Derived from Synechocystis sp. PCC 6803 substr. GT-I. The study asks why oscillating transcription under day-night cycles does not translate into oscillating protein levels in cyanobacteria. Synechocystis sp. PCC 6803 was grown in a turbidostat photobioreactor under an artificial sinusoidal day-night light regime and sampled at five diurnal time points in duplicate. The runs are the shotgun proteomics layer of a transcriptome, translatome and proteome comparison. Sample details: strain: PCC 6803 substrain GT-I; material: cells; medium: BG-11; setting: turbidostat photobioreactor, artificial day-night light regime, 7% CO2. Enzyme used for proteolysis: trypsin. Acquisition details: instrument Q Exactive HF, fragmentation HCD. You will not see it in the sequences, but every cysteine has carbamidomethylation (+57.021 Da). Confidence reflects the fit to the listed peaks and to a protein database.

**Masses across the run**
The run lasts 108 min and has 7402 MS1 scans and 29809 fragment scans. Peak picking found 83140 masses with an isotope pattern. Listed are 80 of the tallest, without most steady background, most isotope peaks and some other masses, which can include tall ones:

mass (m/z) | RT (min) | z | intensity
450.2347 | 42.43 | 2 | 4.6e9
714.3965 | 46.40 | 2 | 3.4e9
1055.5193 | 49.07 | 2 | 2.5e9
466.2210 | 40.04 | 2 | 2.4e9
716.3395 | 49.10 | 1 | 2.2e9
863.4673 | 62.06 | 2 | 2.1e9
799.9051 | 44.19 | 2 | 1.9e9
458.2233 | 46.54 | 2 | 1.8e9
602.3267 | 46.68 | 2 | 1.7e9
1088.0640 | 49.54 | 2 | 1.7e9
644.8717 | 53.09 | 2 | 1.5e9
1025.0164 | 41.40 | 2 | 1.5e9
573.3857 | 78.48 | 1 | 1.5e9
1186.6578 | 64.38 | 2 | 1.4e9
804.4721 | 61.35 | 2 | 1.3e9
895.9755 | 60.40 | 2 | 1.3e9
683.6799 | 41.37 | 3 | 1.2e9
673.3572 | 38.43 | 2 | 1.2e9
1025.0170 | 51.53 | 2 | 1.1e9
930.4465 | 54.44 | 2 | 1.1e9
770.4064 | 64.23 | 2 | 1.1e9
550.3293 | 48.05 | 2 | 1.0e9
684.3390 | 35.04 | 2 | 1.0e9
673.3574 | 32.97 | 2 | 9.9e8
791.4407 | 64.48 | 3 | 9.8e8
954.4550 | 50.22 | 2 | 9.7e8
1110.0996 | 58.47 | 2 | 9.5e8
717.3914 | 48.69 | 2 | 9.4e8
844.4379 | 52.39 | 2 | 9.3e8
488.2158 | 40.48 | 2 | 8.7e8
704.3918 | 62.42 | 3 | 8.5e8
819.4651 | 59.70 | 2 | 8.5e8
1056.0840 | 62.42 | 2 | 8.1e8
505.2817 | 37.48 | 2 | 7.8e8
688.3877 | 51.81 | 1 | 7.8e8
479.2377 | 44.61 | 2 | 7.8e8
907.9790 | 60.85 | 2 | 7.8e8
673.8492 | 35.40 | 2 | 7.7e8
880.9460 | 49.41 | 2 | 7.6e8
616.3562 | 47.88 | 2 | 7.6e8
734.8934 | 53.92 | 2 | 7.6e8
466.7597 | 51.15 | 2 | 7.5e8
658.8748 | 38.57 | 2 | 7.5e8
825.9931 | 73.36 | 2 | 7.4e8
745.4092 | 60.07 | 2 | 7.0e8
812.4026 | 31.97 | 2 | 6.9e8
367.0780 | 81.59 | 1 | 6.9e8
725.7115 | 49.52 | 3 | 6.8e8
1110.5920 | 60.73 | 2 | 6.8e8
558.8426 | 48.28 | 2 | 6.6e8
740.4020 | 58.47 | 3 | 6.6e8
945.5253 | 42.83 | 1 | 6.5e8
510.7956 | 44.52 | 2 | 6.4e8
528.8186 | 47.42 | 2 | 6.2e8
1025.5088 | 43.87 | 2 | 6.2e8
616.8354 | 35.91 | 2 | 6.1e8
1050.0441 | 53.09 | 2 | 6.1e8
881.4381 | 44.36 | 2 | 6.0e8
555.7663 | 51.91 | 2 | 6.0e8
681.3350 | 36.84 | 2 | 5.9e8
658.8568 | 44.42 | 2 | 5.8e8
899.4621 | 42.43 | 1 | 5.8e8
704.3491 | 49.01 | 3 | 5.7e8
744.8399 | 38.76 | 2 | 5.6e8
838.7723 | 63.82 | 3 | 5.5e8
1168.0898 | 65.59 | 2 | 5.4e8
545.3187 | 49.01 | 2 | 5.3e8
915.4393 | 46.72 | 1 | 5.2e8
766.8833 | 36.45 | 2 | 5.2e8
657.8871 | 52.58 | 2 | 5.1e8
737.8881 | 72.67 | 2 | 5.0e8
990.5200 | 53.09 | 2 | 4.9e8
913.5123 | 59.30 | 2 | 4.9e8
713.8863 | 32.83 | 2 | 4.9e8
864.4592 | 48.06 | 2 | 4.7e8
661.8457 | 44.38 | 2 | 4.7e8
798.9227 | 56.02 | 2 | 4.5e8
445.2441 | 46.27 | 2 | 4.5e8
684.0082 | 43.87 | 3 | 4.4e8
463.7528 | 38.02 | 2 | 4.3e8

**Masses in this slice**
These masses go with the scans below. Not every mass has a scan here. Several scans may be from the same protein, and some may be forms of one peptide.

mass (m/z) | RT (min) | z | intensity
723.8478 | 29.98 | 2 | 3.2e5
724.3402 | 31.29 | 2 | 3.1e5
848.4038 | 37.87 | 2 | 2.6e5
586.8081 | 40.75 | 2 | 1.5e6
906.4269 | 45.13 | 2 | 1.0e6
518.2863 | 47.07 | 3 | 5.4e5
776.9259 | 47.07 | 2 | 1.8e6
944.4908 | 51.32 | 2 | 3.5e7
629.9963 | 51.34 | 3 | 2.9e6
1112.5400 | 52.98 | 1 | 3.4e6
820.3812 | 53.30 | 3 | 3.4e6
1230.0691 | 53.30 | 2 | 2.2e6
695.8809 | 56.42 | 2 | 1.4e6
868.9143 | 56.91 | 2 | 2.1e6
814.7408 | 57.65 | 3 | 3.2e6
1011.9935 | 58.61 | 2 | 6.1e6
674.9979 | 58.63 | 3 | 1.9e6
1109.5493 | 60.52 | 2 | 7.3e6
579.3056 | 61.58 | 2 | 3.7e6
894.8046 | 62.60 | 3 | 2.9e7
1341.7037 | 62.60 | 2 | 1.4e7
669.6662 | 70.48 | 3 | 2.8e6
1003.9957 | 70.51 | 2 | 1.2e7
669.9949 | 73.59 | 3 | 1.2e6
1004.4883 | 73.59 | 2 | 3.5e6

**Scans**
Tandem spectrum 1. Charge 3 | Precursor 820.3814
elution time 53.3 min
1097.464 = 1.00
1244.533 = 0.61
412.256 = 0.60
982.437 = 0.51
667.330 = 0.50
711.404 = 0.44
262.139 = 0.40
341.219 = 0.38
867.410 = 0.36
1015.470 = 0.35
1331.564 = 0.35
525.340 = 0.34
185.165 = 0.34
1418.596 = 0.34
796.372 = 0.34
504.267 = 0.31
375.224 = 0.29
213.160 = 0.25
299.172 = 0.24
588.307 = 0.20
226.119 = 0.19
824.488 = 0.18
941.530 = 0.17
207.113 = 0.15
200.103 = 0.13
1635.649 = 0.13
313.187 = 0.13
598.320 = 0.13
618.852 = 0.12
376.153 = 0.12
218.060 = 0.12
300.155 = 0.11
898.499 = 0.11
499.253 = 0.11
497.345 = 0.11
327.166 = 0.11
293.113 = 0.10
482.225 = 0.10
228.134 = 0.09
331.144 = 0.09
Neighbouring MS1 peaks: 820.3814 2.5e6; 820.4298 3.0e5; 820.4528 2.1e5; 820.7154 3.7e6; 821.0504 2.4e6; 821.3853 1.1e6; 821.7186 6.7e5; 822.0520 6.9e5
ID: IVQALN(deam)ALGCSSFDDAEYEIDK (very likely)
Source protein: Ssr1853 protein (ssr1853, P72639)
Labelled peaks:
ion	m/z
y2	262.14
y3	375.22
y4	504.27
y5	667.33
y6	796.37
y7	867.41
y8	982.44
y9	1097.46
y10	1244.53
y11	1331.56
y12	1418.60
y14	1635.65
b2	213.16
b3	341.22
b4	412.26
b5	525.34
b7	711.40
b8	824.49
a2	185.17
a5	497.35
QA internal	200.10
GC internal	218.06
VQ internal	228.13
EY internal	293.11
VQA internal	299.17
ALN(deam) internal	300.16
QAL internal	313.19
LGC internal	331.14

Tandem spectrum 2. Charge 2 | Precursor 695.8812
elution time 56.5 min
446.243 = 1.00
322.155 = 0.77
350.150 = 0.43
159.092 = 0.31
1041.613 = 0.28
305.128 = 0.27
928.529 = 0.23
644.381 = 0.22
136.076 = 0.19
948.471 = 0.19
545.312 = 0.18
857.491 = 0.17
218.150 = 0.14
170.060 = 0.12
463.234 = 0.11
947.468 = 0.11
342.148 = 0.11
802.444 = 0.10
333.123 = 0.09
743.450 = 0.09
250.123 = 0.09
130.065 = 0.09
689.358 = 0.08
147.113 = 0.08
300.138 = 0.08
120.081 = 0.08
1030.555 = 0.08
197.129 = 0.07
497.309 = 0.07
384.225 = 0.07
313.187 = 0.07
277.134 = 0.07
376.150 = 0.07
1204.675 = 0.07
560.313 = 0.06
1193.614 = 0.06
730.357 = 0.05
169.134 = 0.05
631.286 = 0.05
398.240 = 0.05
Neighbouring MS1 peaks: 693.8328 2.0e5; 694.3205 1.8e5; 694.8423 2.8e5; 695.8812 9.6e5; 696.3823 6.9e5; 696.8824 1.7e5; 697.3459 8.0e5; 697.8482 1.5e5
ID: WYLANVVVPMAK (near certain)
Source protein: 2-phytyl-1,4-naphtoquinone methyltransferase (menG, P72818)
Labelled peaks:
ion	m/z
y1	147.11
y2	218.15
y4	446.24
y5	545.31
y6	644.38
y7	743.45
y8	857.49
y9	928.53
y10	1041.61
y11	1204.68
b2	350.15
b3	463.23
b5-NH3	631.29
b6-NH3	730.36
a2	322.16
PMA internal	300.14
NVV internal	313.19
ANVV internal	384.23
LANV internal	398.24
Imm-Y	136.08
Imm-W	159.09
Likely also present: VPYDILEAISNR/2 at m/z 695.37, with b2 197.13, y5 560.31, y6 689.36, y7 802.44, y9 1030.56, y10 1193.61

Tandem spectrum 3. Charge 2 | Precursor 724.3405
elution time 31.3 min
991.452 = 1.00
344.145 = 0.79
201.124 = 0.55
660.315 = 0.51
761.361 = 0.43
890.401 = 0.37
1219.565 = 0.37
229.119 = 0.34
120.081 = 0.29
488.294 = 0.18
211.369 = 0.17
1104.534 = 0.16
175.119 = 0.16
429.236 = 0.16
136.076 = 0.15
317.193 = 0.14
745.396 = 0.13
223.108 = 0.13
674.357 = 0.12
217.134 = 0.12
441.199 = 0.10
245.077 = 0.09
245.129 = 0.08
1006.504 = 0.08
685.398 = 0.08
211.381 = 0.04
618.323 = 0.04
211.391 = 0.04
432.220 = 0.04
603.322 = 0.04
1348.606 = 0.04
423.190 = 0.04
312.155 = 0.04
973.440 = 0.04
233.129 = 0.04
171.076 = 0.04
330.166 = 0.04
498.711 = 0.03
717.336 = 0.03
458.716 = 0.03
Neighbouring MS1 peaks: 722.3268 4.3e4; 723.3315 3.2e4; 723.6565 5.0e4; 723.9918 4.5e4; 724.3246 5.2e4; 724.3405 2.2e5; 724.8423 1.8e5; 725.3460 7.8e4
ID: VQ(deam)DITETPCVER (near certain)
Source protein: Acetolactate synthase small subunit (ilvH, Q55141)
Labelled peaks:
ion	m/z
y1	175.12
y5	660.32
y6	761.36
y7	890.40
y8	991.45
y9	1104.53
y10	1219.57
y11	1348.61
b2	229.12
b3	344.15
y8-H2O	973.44
a2	201.12
Q(deam)D internal	245.08
DIT-H2O internal	312.16
DIT internal	330.17

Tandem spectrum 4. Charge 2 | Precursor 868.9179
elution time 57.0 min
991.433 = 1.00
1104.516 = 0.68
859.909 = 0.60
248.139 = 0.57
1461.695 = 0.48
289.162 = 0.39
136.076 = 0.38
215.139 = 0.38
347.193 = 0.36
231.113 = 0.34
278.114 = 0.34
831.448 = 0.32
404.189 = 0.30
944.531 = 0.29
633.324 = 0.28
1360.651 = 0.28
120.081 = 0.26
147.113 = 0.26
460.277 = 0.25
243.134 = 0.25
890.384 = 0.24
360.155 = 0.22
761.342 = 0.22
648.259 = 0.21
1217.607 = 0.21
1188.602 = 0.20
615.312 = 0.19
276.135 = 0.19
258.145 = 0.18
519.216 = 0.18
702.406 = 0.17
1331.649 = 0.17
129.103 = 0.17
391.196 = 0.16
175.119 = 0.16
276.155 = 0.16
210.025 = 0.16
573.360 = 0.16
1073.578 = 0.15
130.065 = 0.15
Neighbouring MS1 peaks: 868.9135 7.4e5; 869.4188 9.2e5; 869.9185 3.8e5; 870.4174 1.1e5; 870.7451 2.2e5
ID: QFTGDDELEELLAEK (near certain)
Source protein: Slr0468 protein (slr0468, Q55165)
Labelled peaks:
ion	m/z
y1	147.11
y2	276.16
y3	347.19
y4	460.28
y5	573.36
y6	702.41
y7	831.45
y8	944.53
y9	1073.58
y10	1188.60
y12	1360.65
b2	276.14
y1-H2O	129.10
y2-H2O	258.15
b3-NH3	360.16
a2	248.14
prec-H2O 2+	859.91
EL-CO internal	215.14
EL internal	243.13
Imm-F	120.08

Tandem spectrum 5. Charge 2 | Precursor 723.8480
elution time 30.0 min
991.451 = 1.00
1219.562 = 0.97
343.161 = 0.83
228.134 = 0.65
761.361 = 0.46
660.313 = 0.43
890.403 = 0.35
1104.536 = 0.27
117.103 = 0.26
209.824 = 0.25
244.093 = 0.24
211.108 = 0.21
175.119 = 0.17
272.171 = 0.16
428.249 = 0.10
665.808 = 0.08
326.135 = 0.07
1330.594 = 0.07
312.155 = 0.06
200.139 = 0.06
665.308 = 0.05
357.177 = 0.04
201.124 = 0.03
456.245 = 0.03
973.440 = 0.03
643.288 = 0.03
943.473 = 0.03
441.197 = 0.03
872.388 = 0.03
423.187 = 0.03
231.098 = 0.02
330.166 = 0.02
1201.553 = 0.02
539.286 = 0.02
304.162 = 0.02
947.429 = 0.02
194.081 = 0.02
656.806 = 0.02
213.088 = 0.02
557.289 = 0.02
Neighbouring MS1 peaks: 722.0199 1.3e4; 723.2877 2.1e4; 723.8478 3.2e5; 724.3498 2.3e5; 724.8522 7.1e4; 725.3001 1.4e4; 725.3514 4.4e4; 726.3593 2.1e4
Compared with scan 3, this peptide measures about 0.99 Da lighter. Shared peaks include scan 3's y1, y5, y6, y7, y8, y9 and y10. Shifted by that mass: that scan's b2 to 228.13, b3 to 343.16.
ID: VQDITETPCVER (near certain)
Source protein: Acetolactate synthase small subunit (ilvH, Q55141)
Labelled peaks:
ion	m/z
y1	175.12
y2	304.16
y5	660.31
y6	761.36
y7	890.40
y8	991.45
y9	1104.54
y10	1219.56
b2	228.13
b3	343.16
b4	456.25
b5	557.29
y5-NH3	643.29
y7-H2O	872.39
y8-H2O	973.44
y10-H2O	1201.55
y11-NH3	1330.59
y11-H2O 2+	665.31
b2-NH3	211.11
b3-NH3	326.14
b5-H2O	539.29
a2	200.14
a4	428.25
TE-H2O internal	213.09
TE internal	231.10
QD internal	244.09
DIT-H2O internal	312.16
DIT internal	330.17
QDI internal	357.18
y11-H2O 2+ isotope	665.81

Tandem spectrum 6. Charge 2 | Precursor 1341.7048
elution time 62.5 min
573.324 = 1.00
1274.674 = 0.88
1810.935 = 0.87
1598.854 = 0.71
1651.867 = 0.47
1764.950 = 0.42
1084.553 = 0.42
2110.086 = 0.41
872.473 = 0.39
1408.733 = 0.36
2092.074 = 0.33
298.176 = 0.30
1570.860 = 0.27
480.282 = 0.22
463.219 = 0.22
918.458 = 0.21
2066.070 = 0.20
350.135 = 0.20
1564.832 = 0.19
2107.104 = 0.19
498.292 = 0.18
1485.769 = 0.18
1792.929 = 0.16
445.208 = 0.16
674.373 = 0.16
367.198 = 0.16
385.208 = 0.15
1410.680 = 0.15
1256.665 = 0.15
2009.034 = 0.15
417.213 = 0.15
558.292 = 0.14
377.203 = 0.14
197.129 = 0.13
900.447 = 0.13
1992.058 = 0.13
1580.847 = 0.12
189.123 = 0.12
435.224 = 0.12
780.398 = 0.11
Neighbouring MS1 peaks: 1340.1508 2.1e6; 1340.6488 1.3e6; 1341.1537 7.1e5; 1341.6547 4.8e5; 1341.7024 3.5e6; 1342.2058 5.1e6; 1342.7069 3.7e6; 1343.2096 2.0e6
ID: EYGLIDQVISRPNLPDPTTPVTSLG (near certain)
Source protein: ATP-dependent Clp protease proteolytic subunit 2 (clpP2, Q59993)
Labelled peaks:
ion	m/z
y2	189.12
y4	377.20
y6	573.32
y7	674.37
y9	872.47
y11	1084.55
y14	1408.73
y15	1564.83
y16	1651.87
y17	1764.95
y20	2107.10
b3	350.14
b4	463.22
b8	918.46
b11	1274.67
b13	1485.77
b14	1598.85
b16	1810.94
b18	2009.03
b19	2110.09
b4-H2O	445.21
b5-H2O	558.29
b8-H2O	900.45
b11-H2O	1256.67
b14-H2O	1580.85
b16-H2O	1792.93
b19-H2O	2092.07
a4	435.22
a14	1570.86
PV internal	197.13
TPV internal	298.18
PVTS internal	385.21
PVTSL internal	498.29

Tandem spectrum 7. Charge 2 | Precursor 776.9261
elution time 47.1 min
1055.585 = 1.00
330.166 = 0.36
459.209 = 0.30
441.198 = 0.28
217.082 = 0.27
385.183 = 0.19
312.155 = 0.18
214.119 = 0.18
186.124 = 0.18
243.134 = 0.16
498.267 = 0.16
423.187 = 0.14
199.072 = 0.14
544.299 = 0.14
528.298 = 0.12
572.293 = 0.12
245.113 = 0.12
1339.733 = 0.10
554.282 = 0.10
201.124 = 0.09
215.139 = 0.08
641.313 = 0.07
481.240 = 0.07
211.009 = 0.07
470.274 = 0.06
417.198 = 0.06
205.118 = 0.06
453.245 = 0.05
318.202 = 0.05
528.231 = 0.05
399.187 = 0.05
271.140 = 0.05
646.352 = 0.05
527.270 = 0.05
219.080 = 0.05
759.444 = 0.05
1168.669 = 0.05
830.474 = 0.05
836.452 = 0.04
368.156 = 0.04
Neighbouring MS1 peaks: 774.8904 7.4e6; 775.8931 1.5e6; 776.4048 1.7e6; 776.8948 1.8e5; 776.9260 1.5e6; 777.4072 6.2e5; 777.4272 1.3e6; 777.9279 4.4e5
ID: NVGNIPQALTELQR (near certain)
Source protein: 2-phytyl-1,4-naphtoquinone methyltransferase (menG, P72818)
Labelled peaks:
ion	m/z
y5	646.35
y6	759.44
y7	830.47
y9	1055.59
y9 2+	528.30
y10	1168.67
y12	1339.73
b2	214.12
b3	271.14
b4	385.18
b5	498.27
b4-NH3	368.16
b5-NH3	481.24
a2	186.12
a5	470.27
LT internal	215.14
EL internal	243.13
NIPQ internal	453.25

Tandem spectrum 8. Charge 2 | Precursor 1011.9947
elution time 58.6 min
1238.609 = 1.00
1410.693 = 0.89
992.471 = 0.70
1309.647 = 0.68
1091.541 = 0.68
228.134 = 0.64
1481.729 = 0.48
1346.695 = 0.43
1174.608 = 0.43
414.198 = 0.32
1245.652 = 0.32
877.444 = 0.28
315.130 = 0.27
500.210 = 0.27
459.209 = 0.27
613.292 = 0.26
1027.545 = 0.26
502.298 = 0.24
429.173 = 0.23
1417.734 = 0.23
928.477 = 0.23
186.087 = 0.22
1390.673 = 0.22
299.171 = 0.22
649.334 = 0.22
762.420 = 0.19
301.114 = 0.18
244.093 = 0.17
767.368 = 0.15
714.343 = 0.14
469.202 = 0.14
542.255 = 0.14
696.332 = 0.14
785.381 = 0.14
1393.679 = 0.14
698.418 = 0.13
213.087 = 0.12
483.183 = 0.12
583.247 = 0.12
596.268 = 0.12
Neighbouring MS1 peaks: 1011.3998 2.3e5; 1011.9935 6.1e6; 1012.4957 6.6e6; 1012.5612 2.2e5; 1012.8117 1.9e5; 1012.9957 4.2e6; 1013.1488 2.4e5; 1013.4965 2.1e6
ID: INADQATAFVDDLM(ox)NQIK (near certain)
Source protein: Slr0058 protein (slr0058, Q55149)
Labelled peaks:
ion	m/z
y4	502.30
y5	649.33
y6	762.42
y7	877.44
y8	992.47
y9	1091.54
y10	1238.61
y11	1309.65
y12	1410.69
y13	1481.73
b2	228.13
b3	299.17
b4	414.20
b5	542.26
b6	613.29
b7	714.34
b8	785.38
y6-CH4SO	698.42
y8-CH4SO	928.48
y9-CH4SO	1027.55
y10-CH4SO	1174.61
y11-CH4SO	1245.65
y12-CH4SO	1346.70
y12-NH3	1393.68
y13-CH4SO	1417.73
b6-NH3	596.27
b7-H2O	696.33
b8-H2O	767.37
NA internal	186.09
DQ internal	244.09
NAD internal	301.11
ADQ internal	315.13
NADQ internal	429.17

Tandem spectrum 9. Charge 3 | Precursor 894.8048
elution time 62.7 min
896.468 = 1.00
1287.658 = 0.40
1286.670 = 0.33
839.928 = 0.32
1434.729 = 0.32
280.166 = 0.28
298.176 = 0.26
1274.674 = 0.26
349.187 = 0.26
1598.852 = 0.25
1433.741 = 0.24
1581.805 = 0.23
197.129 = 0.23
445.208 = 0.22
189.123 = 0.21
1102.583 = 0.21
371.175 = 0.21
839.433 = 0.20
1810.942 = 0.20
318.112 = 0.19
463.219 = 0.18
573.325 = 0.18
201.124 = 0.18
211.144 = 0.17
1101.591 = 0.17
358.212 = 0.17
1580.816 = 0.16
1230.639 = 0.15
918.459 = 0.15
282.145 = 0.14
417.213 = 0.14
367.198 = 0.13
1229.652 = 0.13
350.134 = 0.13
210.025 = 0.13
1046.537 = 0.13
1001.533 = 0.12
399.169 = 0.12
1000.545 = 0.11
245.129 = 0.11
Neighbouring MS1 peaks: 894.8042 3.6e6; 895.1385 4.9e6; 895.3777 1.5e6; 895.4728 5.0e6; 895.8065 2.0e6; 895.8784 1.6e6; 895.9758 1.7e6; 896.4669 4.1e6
Same neutral mass as scan 6, in a different charge state and at about the same time. Shared peaks include scan 6's b3, b4, b8, b11, b14, b16, y2 and y6.
ID: EYGLIDQVISRPNLPDPTTPVTSLG (very likely)
Source protein: ATP-dependent Clp protease proteolytic subunit 2 (clpP2, Q59993)
Labelled peaks:
ion	m/z
y2	189.12
y6	573.33
b3	350.13
b4	463.22
b8	918.46
b11	1274.67
b14	1598.85
b16	1810.94
y21-H2O 2+	1101.59
b4-H2O	445.21
b19-H2O 2+	1046.54
TPV-H2O internal	280.17
TPV internal	298.18

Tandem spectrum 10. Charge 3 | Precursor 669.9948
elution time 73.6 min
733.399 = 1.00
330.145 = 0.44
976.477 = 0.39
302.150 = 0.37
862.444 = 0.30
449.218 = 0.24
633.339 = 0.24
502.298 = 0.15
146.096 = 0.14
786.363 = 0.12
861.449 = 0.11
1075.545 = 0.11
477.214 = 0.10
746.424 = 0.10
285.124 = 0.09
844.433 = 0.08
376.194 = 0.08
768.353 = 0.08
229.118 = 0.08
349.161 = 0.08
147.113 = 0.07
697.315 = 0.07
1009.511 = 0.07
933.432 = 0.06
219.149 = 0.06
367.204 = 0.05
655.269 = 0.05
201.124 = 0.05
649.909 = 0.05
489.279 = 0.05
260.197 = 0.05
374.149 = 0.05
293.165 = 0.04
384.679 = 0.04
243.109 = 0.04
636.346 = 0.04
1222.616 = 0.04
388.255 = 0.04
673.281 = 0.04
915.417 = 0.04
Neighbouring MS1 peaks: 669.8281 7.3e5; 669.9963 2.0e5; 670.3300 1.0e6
ID: IN(deam)ADQATAFVDDLMNQIK (very likely)
Source protein: Slr0058 protein (slr0058, Q55149)
Labelled peaks:
ion	m/z
y1	147.11
y2	260.20
y3	388.26
y4	502.30
y5	633.34
y6	746.42
y7	861.45
y8	976.48
y9	1075.55
y10	1222.62
b2	229.12
b8	786.36
b9	933.43
b7-H2O	697.32
b8-H2O	768.35
b9-H2O	915.42
a2	201.12
MNQ internal	374.15

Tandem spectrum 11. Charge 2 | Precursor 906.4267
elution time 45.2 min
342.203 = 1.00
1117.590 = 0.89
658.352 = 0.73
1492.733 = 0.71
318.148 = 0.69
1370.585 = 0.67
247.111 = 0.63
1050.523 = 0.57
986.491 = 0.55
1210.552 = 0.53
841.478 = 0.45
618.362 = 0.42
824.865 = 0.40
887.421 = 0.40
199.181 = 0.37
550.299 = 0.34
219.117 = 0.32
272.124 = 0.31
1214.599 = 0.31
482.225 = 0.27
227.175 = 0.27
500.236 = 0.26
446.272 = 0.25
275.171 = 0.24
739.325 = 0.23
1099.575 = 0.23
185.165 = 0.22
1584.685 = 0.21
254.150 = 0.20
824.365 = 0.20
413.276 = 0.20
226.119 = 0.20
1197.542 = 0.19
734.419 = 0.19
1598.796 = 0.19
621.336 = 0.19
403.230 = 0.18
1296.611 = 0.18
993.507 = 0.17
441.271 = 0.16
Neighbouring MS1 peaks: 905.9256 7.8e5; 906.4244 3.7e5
ID: LLDVCCGSGDLAFQGAK picked at isotope +1 (near certain)
Source protein: 2-phytyl-1,4-naphtoquinone methyltransferase (menG, P72818)
Labelled peaks:
ion	m/z
y3	275.17
y4	403.23
y5	550.30
y6	621.34
y7	734.42
y10	993.51
y11	1050.52
y12	1210.55
y13	1370.59
y15	1584.69
b2	227.18
b3	342.20
b4	441.27
a2	199.18
a4	413.28

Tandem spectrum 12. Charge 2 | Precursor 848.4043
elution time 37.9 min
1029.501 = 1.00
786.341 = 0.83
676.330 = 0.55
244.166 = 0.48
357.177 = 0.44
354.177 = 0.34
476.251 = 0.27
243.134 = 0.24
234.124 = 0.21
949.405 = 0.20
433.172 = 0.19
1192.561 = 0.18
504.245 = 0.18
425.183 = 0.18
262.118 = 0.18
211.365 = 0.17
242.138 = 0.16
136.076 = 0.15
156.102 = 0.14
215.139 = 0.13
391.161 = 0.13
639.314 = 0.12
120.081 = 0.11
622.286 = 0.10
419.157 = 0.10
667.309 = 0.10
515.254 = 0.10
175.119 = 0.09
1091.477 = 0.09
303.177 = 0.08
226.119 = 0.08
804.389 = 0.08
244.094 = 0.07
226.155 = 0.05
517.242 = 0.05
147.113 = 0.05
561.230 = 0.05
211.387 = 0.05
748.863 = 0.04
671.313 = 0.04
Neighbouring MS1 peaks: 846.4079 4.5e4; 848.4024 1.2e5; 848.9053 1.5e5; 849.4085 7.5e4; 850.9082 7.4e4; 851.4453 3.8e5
ID: LENFYPQQPGYDPK (near certain)
Source protein: Sll2002 protein (sll2002, P73680)
Labelled peaks:
ion	m/z
y1	147.11
y2	244.17
y6	676.33
y7	804.39
y9	1029.50
y9 2+	515.25
y10	1192.56
b2	243.13
b3	357.18
b4	504.25
b5	667.31
y2-H2O	226.16
a2	215.14
a4	476.25
a5	639.31
PQ internal	226.12
NF-CO internal	234.12
EN internal	244.09
NF internal	262.12
PQQ internal	354.18
ENF internal	391.16
NFY internal	425.18
PGYD internal	433.17
YPQQ internal	517.24
PQQPGY internal	671.31
Imm-F	120.08
Imm-Y	136.08

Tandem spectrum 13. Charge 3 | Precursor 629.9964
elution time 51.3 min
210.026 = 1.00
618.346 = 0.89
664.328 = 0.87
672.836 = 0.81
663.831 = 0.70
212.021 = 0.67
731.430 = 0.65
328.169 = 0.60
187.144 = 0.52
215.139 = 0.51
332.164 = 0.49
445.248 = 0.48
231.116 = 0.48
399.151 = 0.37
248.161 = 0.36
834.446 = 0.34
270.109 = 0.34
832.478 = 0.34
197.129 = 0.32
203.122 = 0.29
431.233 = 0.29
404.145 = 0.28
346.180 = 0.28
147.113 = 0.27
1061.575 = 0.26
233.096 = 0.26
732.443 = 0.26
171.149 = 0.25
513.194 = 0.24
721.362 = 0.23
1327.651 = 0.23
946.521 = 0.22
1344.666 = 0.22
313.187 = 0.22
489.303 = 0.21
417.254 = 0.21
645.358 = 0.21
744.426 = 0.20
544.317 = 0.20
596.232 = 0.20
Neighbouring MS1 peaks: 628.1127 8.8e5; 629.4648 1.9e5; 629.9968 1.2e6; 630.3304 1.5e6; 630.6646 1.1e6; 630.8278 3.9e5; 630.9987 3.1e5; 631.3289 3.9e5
ID: ITMVVPGDENTIEQLTK (near certain)
Source protein: Acetolactate synthase small subunit (ilvH, Q55141)
Labelled peaks:
ion	m/z
y1	147.11
y2	248.16
y4	489.30
y5	618.35
y6	731.43
y7	832.48
y8	946.52
y12	1344.67
y12 2+	672.84
b2	215.14
b3	346.18
b4	445.25
b5	544.32
y12-H2O 2+	663.83
y12-NH3 2+	664.33
b2-H2O	197.13
b3-H2O	328.17
a2	187.14
a4	417.25
MV-CO internal	203.12
MV internal	231.12
TM internal	233.10
PGD internal	270.11
TMV internal	332.16
PGDE internal	399.15
TMVV internal	431.23
PGDEN internal	513.19
Likely also present: VVNILQSFSPR/2 at m/z 630.36, with b3 313.19, y6 721.36, y7 834.45, y9 1061.58

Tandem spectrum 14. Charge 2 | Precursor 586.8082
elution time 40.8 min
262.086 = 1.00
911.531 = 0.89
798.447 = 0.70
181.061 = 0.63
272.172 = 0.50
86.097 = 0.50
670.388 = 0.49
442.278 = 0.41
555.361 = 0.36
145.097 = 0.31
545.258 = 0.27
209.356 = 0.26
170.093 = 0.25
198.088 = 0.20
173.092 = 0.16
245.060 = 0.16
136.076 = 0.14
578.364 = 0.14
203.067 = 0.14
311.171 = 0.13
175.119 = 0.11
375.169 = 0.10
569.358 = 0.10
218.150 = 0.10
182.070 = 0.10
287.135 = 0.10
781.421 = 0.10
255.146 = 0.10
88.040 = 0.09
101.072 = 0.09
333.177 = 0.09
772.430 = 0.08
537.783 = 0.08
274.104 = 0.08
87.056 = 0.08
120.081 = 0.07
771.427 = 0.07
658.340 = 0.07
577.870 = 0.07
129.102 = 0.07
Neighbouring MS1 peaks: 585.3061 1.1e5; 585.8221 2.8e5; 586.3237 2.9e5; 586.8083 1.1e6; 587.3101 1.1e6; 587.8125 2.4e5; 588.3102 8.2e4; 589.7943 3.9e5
ID: NM(ox)LQDLGLPR (near certain)
Source protein: Slr0058 protein (slr0058, Q55149)
Labelled peaks:
ion	m/z
y1	175.12
y2	272.17
y4	442.28
y5	555.36
y6	670.39
y7	798.45
y8	911.53
b2	262.09
b3	375.17
y2-NH3	255.15
y7-NH3	781.42
b2-CH4SO	198.09
b2-NH3	245.06
b3-CH4SO	311.17
a1	87.06
Imm-L/I	86.10
Imm-D	88.04
Imm-Q	101.07

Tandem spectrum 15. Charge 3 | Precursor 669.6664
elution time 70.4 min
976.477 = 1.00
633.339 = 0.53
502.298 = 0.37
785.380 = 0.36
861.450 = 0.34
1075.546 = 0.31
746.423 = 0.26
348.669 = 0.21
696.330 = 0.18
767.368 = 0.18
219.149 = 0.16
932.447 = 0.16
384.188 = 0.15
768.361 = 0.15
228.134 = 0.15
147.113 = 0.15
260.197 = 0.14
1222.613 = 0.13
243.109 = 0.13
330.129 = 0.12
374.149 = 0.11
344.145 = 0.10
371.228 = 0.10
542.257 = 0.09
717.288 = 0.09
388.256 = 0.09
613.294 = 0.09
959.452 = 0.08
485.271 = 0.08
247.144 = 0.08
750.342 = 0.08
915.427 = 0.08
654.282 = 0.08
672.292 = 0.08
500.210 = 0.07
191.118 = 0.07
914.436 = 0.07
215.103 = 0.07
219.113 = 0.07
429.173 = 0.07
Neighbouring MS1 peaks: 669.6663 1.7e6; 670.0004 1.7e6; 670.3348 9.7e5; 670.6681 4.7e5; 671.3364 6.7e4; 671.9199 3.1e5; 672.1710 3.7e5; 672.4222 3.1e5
Compared with scan 10, the neutral mass is about 0.99 Da lighter. Shared peaks include that scan's y3, y4, y5, y6, y7, y8, y9 and y10. Shifted by that mass: that scan's b2 to 228.13, b8 to 785.38, b9 to 932.45.
ID: INADQATAFVDDLMNQIK (near certain)
Source protein: Slr0058 protein (slr0058, Q55149)
Labelled peaks:
ion	m/z
y1	147.11
y2	260.20
y3	388.26
y4	502.30
y5	633.34
y6	746.42
y7	861.45
y8	976.48
y9	1075.55
y10	1222.61
b2	228.13
b5	542.26
b6	613.29
b8	785.38
b9	932.45
y3-NH3	371.23
y4-NH3	485.27
y8-NH3	959.45
b7-H2O	696.33
b8-H2O	767.37
b9-H2O	914.44
b9-NH3	915.43
AF-CO internal	191.12
VD internal	215.10
AF internal	219.11
FV-CO internal	219.15
NQ internal	243.11
FV internal	247.14
VDD internal	330.13
DDL internal	344.15
MNQ internal	374.15
NADQ internal	429.17

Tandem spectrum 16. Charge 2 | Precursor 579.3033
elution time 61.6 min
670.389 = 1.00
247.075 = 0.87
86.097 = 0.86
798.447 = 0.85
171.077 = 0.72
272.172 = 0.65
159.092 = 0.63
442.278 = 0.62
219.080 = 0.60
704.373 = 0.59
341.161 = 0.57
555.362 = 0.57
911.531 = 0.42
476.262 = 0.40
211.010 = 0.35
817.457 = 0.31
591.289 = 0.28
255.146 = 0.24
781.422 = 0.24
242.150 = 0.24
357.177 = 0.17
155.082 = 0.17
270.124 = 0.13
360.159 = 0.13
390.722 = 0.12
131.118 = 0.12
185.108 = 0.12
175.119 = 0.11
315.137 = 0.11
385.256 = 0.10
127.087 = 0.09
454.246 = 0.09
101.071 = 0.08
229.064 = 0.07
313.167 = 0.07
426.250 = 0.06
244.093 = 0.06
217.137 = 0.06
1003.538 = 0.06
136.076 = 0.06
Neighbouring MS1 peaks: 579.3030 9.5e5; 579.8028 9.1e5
Compared with scan 14, the neutral mass is about 15.01 Da lighter. The peaks in common include that scan's y1, y2, y4, y5, y6, y7 and y8. Moved by the same mass: scan 14's b2 to 247.08, b3 to 360.16.
ID: N(deam)MLQDLGLPR (near certain)
Source protein: Slr0058 protein (slr0058, Q55149)
Labelled peaks:
ion	m/z
y1	175.12
y2	272.17
y3	385.26
y4	442.28
y5	555.36
y6	670.39
y7	798.45
y8	911.53
b2	247.08
b3	360.16
y2-NH3	255.15
y7-NH3	781.42
y7-H2O 2+	390.72
b2-H2O	229.06
a2	219.08
LQ internal	242.15
QD internal	244.09
LQD internal	357.18
Imm-L/I	86.10
Imm-Q	101.07

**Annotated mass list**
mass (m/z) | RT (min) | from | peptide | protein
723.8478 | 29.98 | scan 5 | VQDITETPCVER | ilvH
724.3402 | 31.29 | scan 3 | VQ(deam)DITETPCVER | ilvH
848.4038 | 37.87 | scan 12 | LENFYPQQPGYDPK | Sll2002 protein (P73680)
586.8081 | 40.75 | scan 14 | NM(ox)LQDLGLPR | Slr0058 protein (Q55149)
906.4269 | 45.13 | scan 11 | LLDVCCGSGDLAFQGAK picked at isotope +1 | menG
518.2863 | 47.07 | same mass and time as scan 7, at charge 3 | NVGNIPQALTELQR | menG
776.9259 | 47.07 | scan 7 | NVGNIPQALTELQR | menG
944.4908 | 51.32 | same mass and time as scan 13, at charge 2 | ITMVVPGDENTIEQLTK | ilvH
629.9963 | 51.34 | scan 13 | ITMVVPGDENTIEQLTK | ilvH
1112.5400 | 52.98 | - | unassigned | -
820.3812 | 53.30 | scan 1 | IVQALN(deam)ALGCSSFDDAEYEIDK | Ssr1853 protein (P72639)
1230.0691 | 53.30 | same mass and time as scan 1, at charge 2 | IVQALN(deam)ALGCSSFDDAEYEIDK | Ssr1853 protein (P72639)
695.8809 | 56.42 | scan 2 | WYLANVVVPMAK | menG
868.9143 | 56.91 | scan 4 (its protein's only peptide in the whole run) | QFTGDDELEELLAEK | Slr0468 protein (Q55165) (rests on one peptide)
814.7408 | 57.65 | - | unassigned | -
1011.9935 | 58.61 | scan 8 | INADQATAFVDDLM(ox)NQIK | Slr0058 protein (Q55149)
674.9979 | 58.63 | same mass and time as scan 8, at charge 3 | INADQATAFVDDLM(ox)NQIK | Slr0058 protein (Q55149)
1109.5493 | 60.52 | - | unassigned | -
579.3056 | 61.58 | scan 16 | N(deam)MLQDLGLPR | Slr0058 protein (Q55149)
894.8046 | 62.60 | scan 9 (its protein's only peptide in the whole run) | EYGLIDQVISRPNLPDPTTPVTSLG | clpP2 (rests on one peptide)
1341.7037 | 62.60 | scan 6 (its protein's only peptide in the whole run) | EYGLIDQVISRPNLPDPTTPVTSLG | clpP2 (rests on one peptide)
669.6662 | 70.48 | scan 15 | INADQATAFVDDLMNQIK | Slr0058 protein (Q55149)
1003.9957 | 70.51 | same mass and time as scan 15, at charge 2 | INADQATAFVDDLMNQIK | Slr0058 protein (Q55149)
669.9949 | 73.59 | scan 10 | IN(deam)ADQATAFVDDLMNQIK | Slr0058 protein (Q55149)
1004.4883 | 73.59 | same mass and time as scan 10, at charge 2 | IN(deam)ADQATAFVDDLMNQIK | Slr0058 protein (Q55149)

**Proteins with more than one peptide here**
- Scans 2, 7 and 11: 3 peptides of 2-phytyl-1,4-naphtoquinone methyltransferase (menG, P72818). These scans cover residues 56-72, 134-147 and 174-185 of its 238 residues.
- Scans 3, 5 and 13: 2 peptides of Acetolactate synthase small subunit (ilvH, Q55141). These scans cover residues 46-62 and 73-84 of its 172 residues.
- Scans 8, 10, 14, 15 and 16: 2 peptides of Slr0058 protein (slr0058, Q55149). These scans cover residues 73-90 and 106-115 of its 142 residues.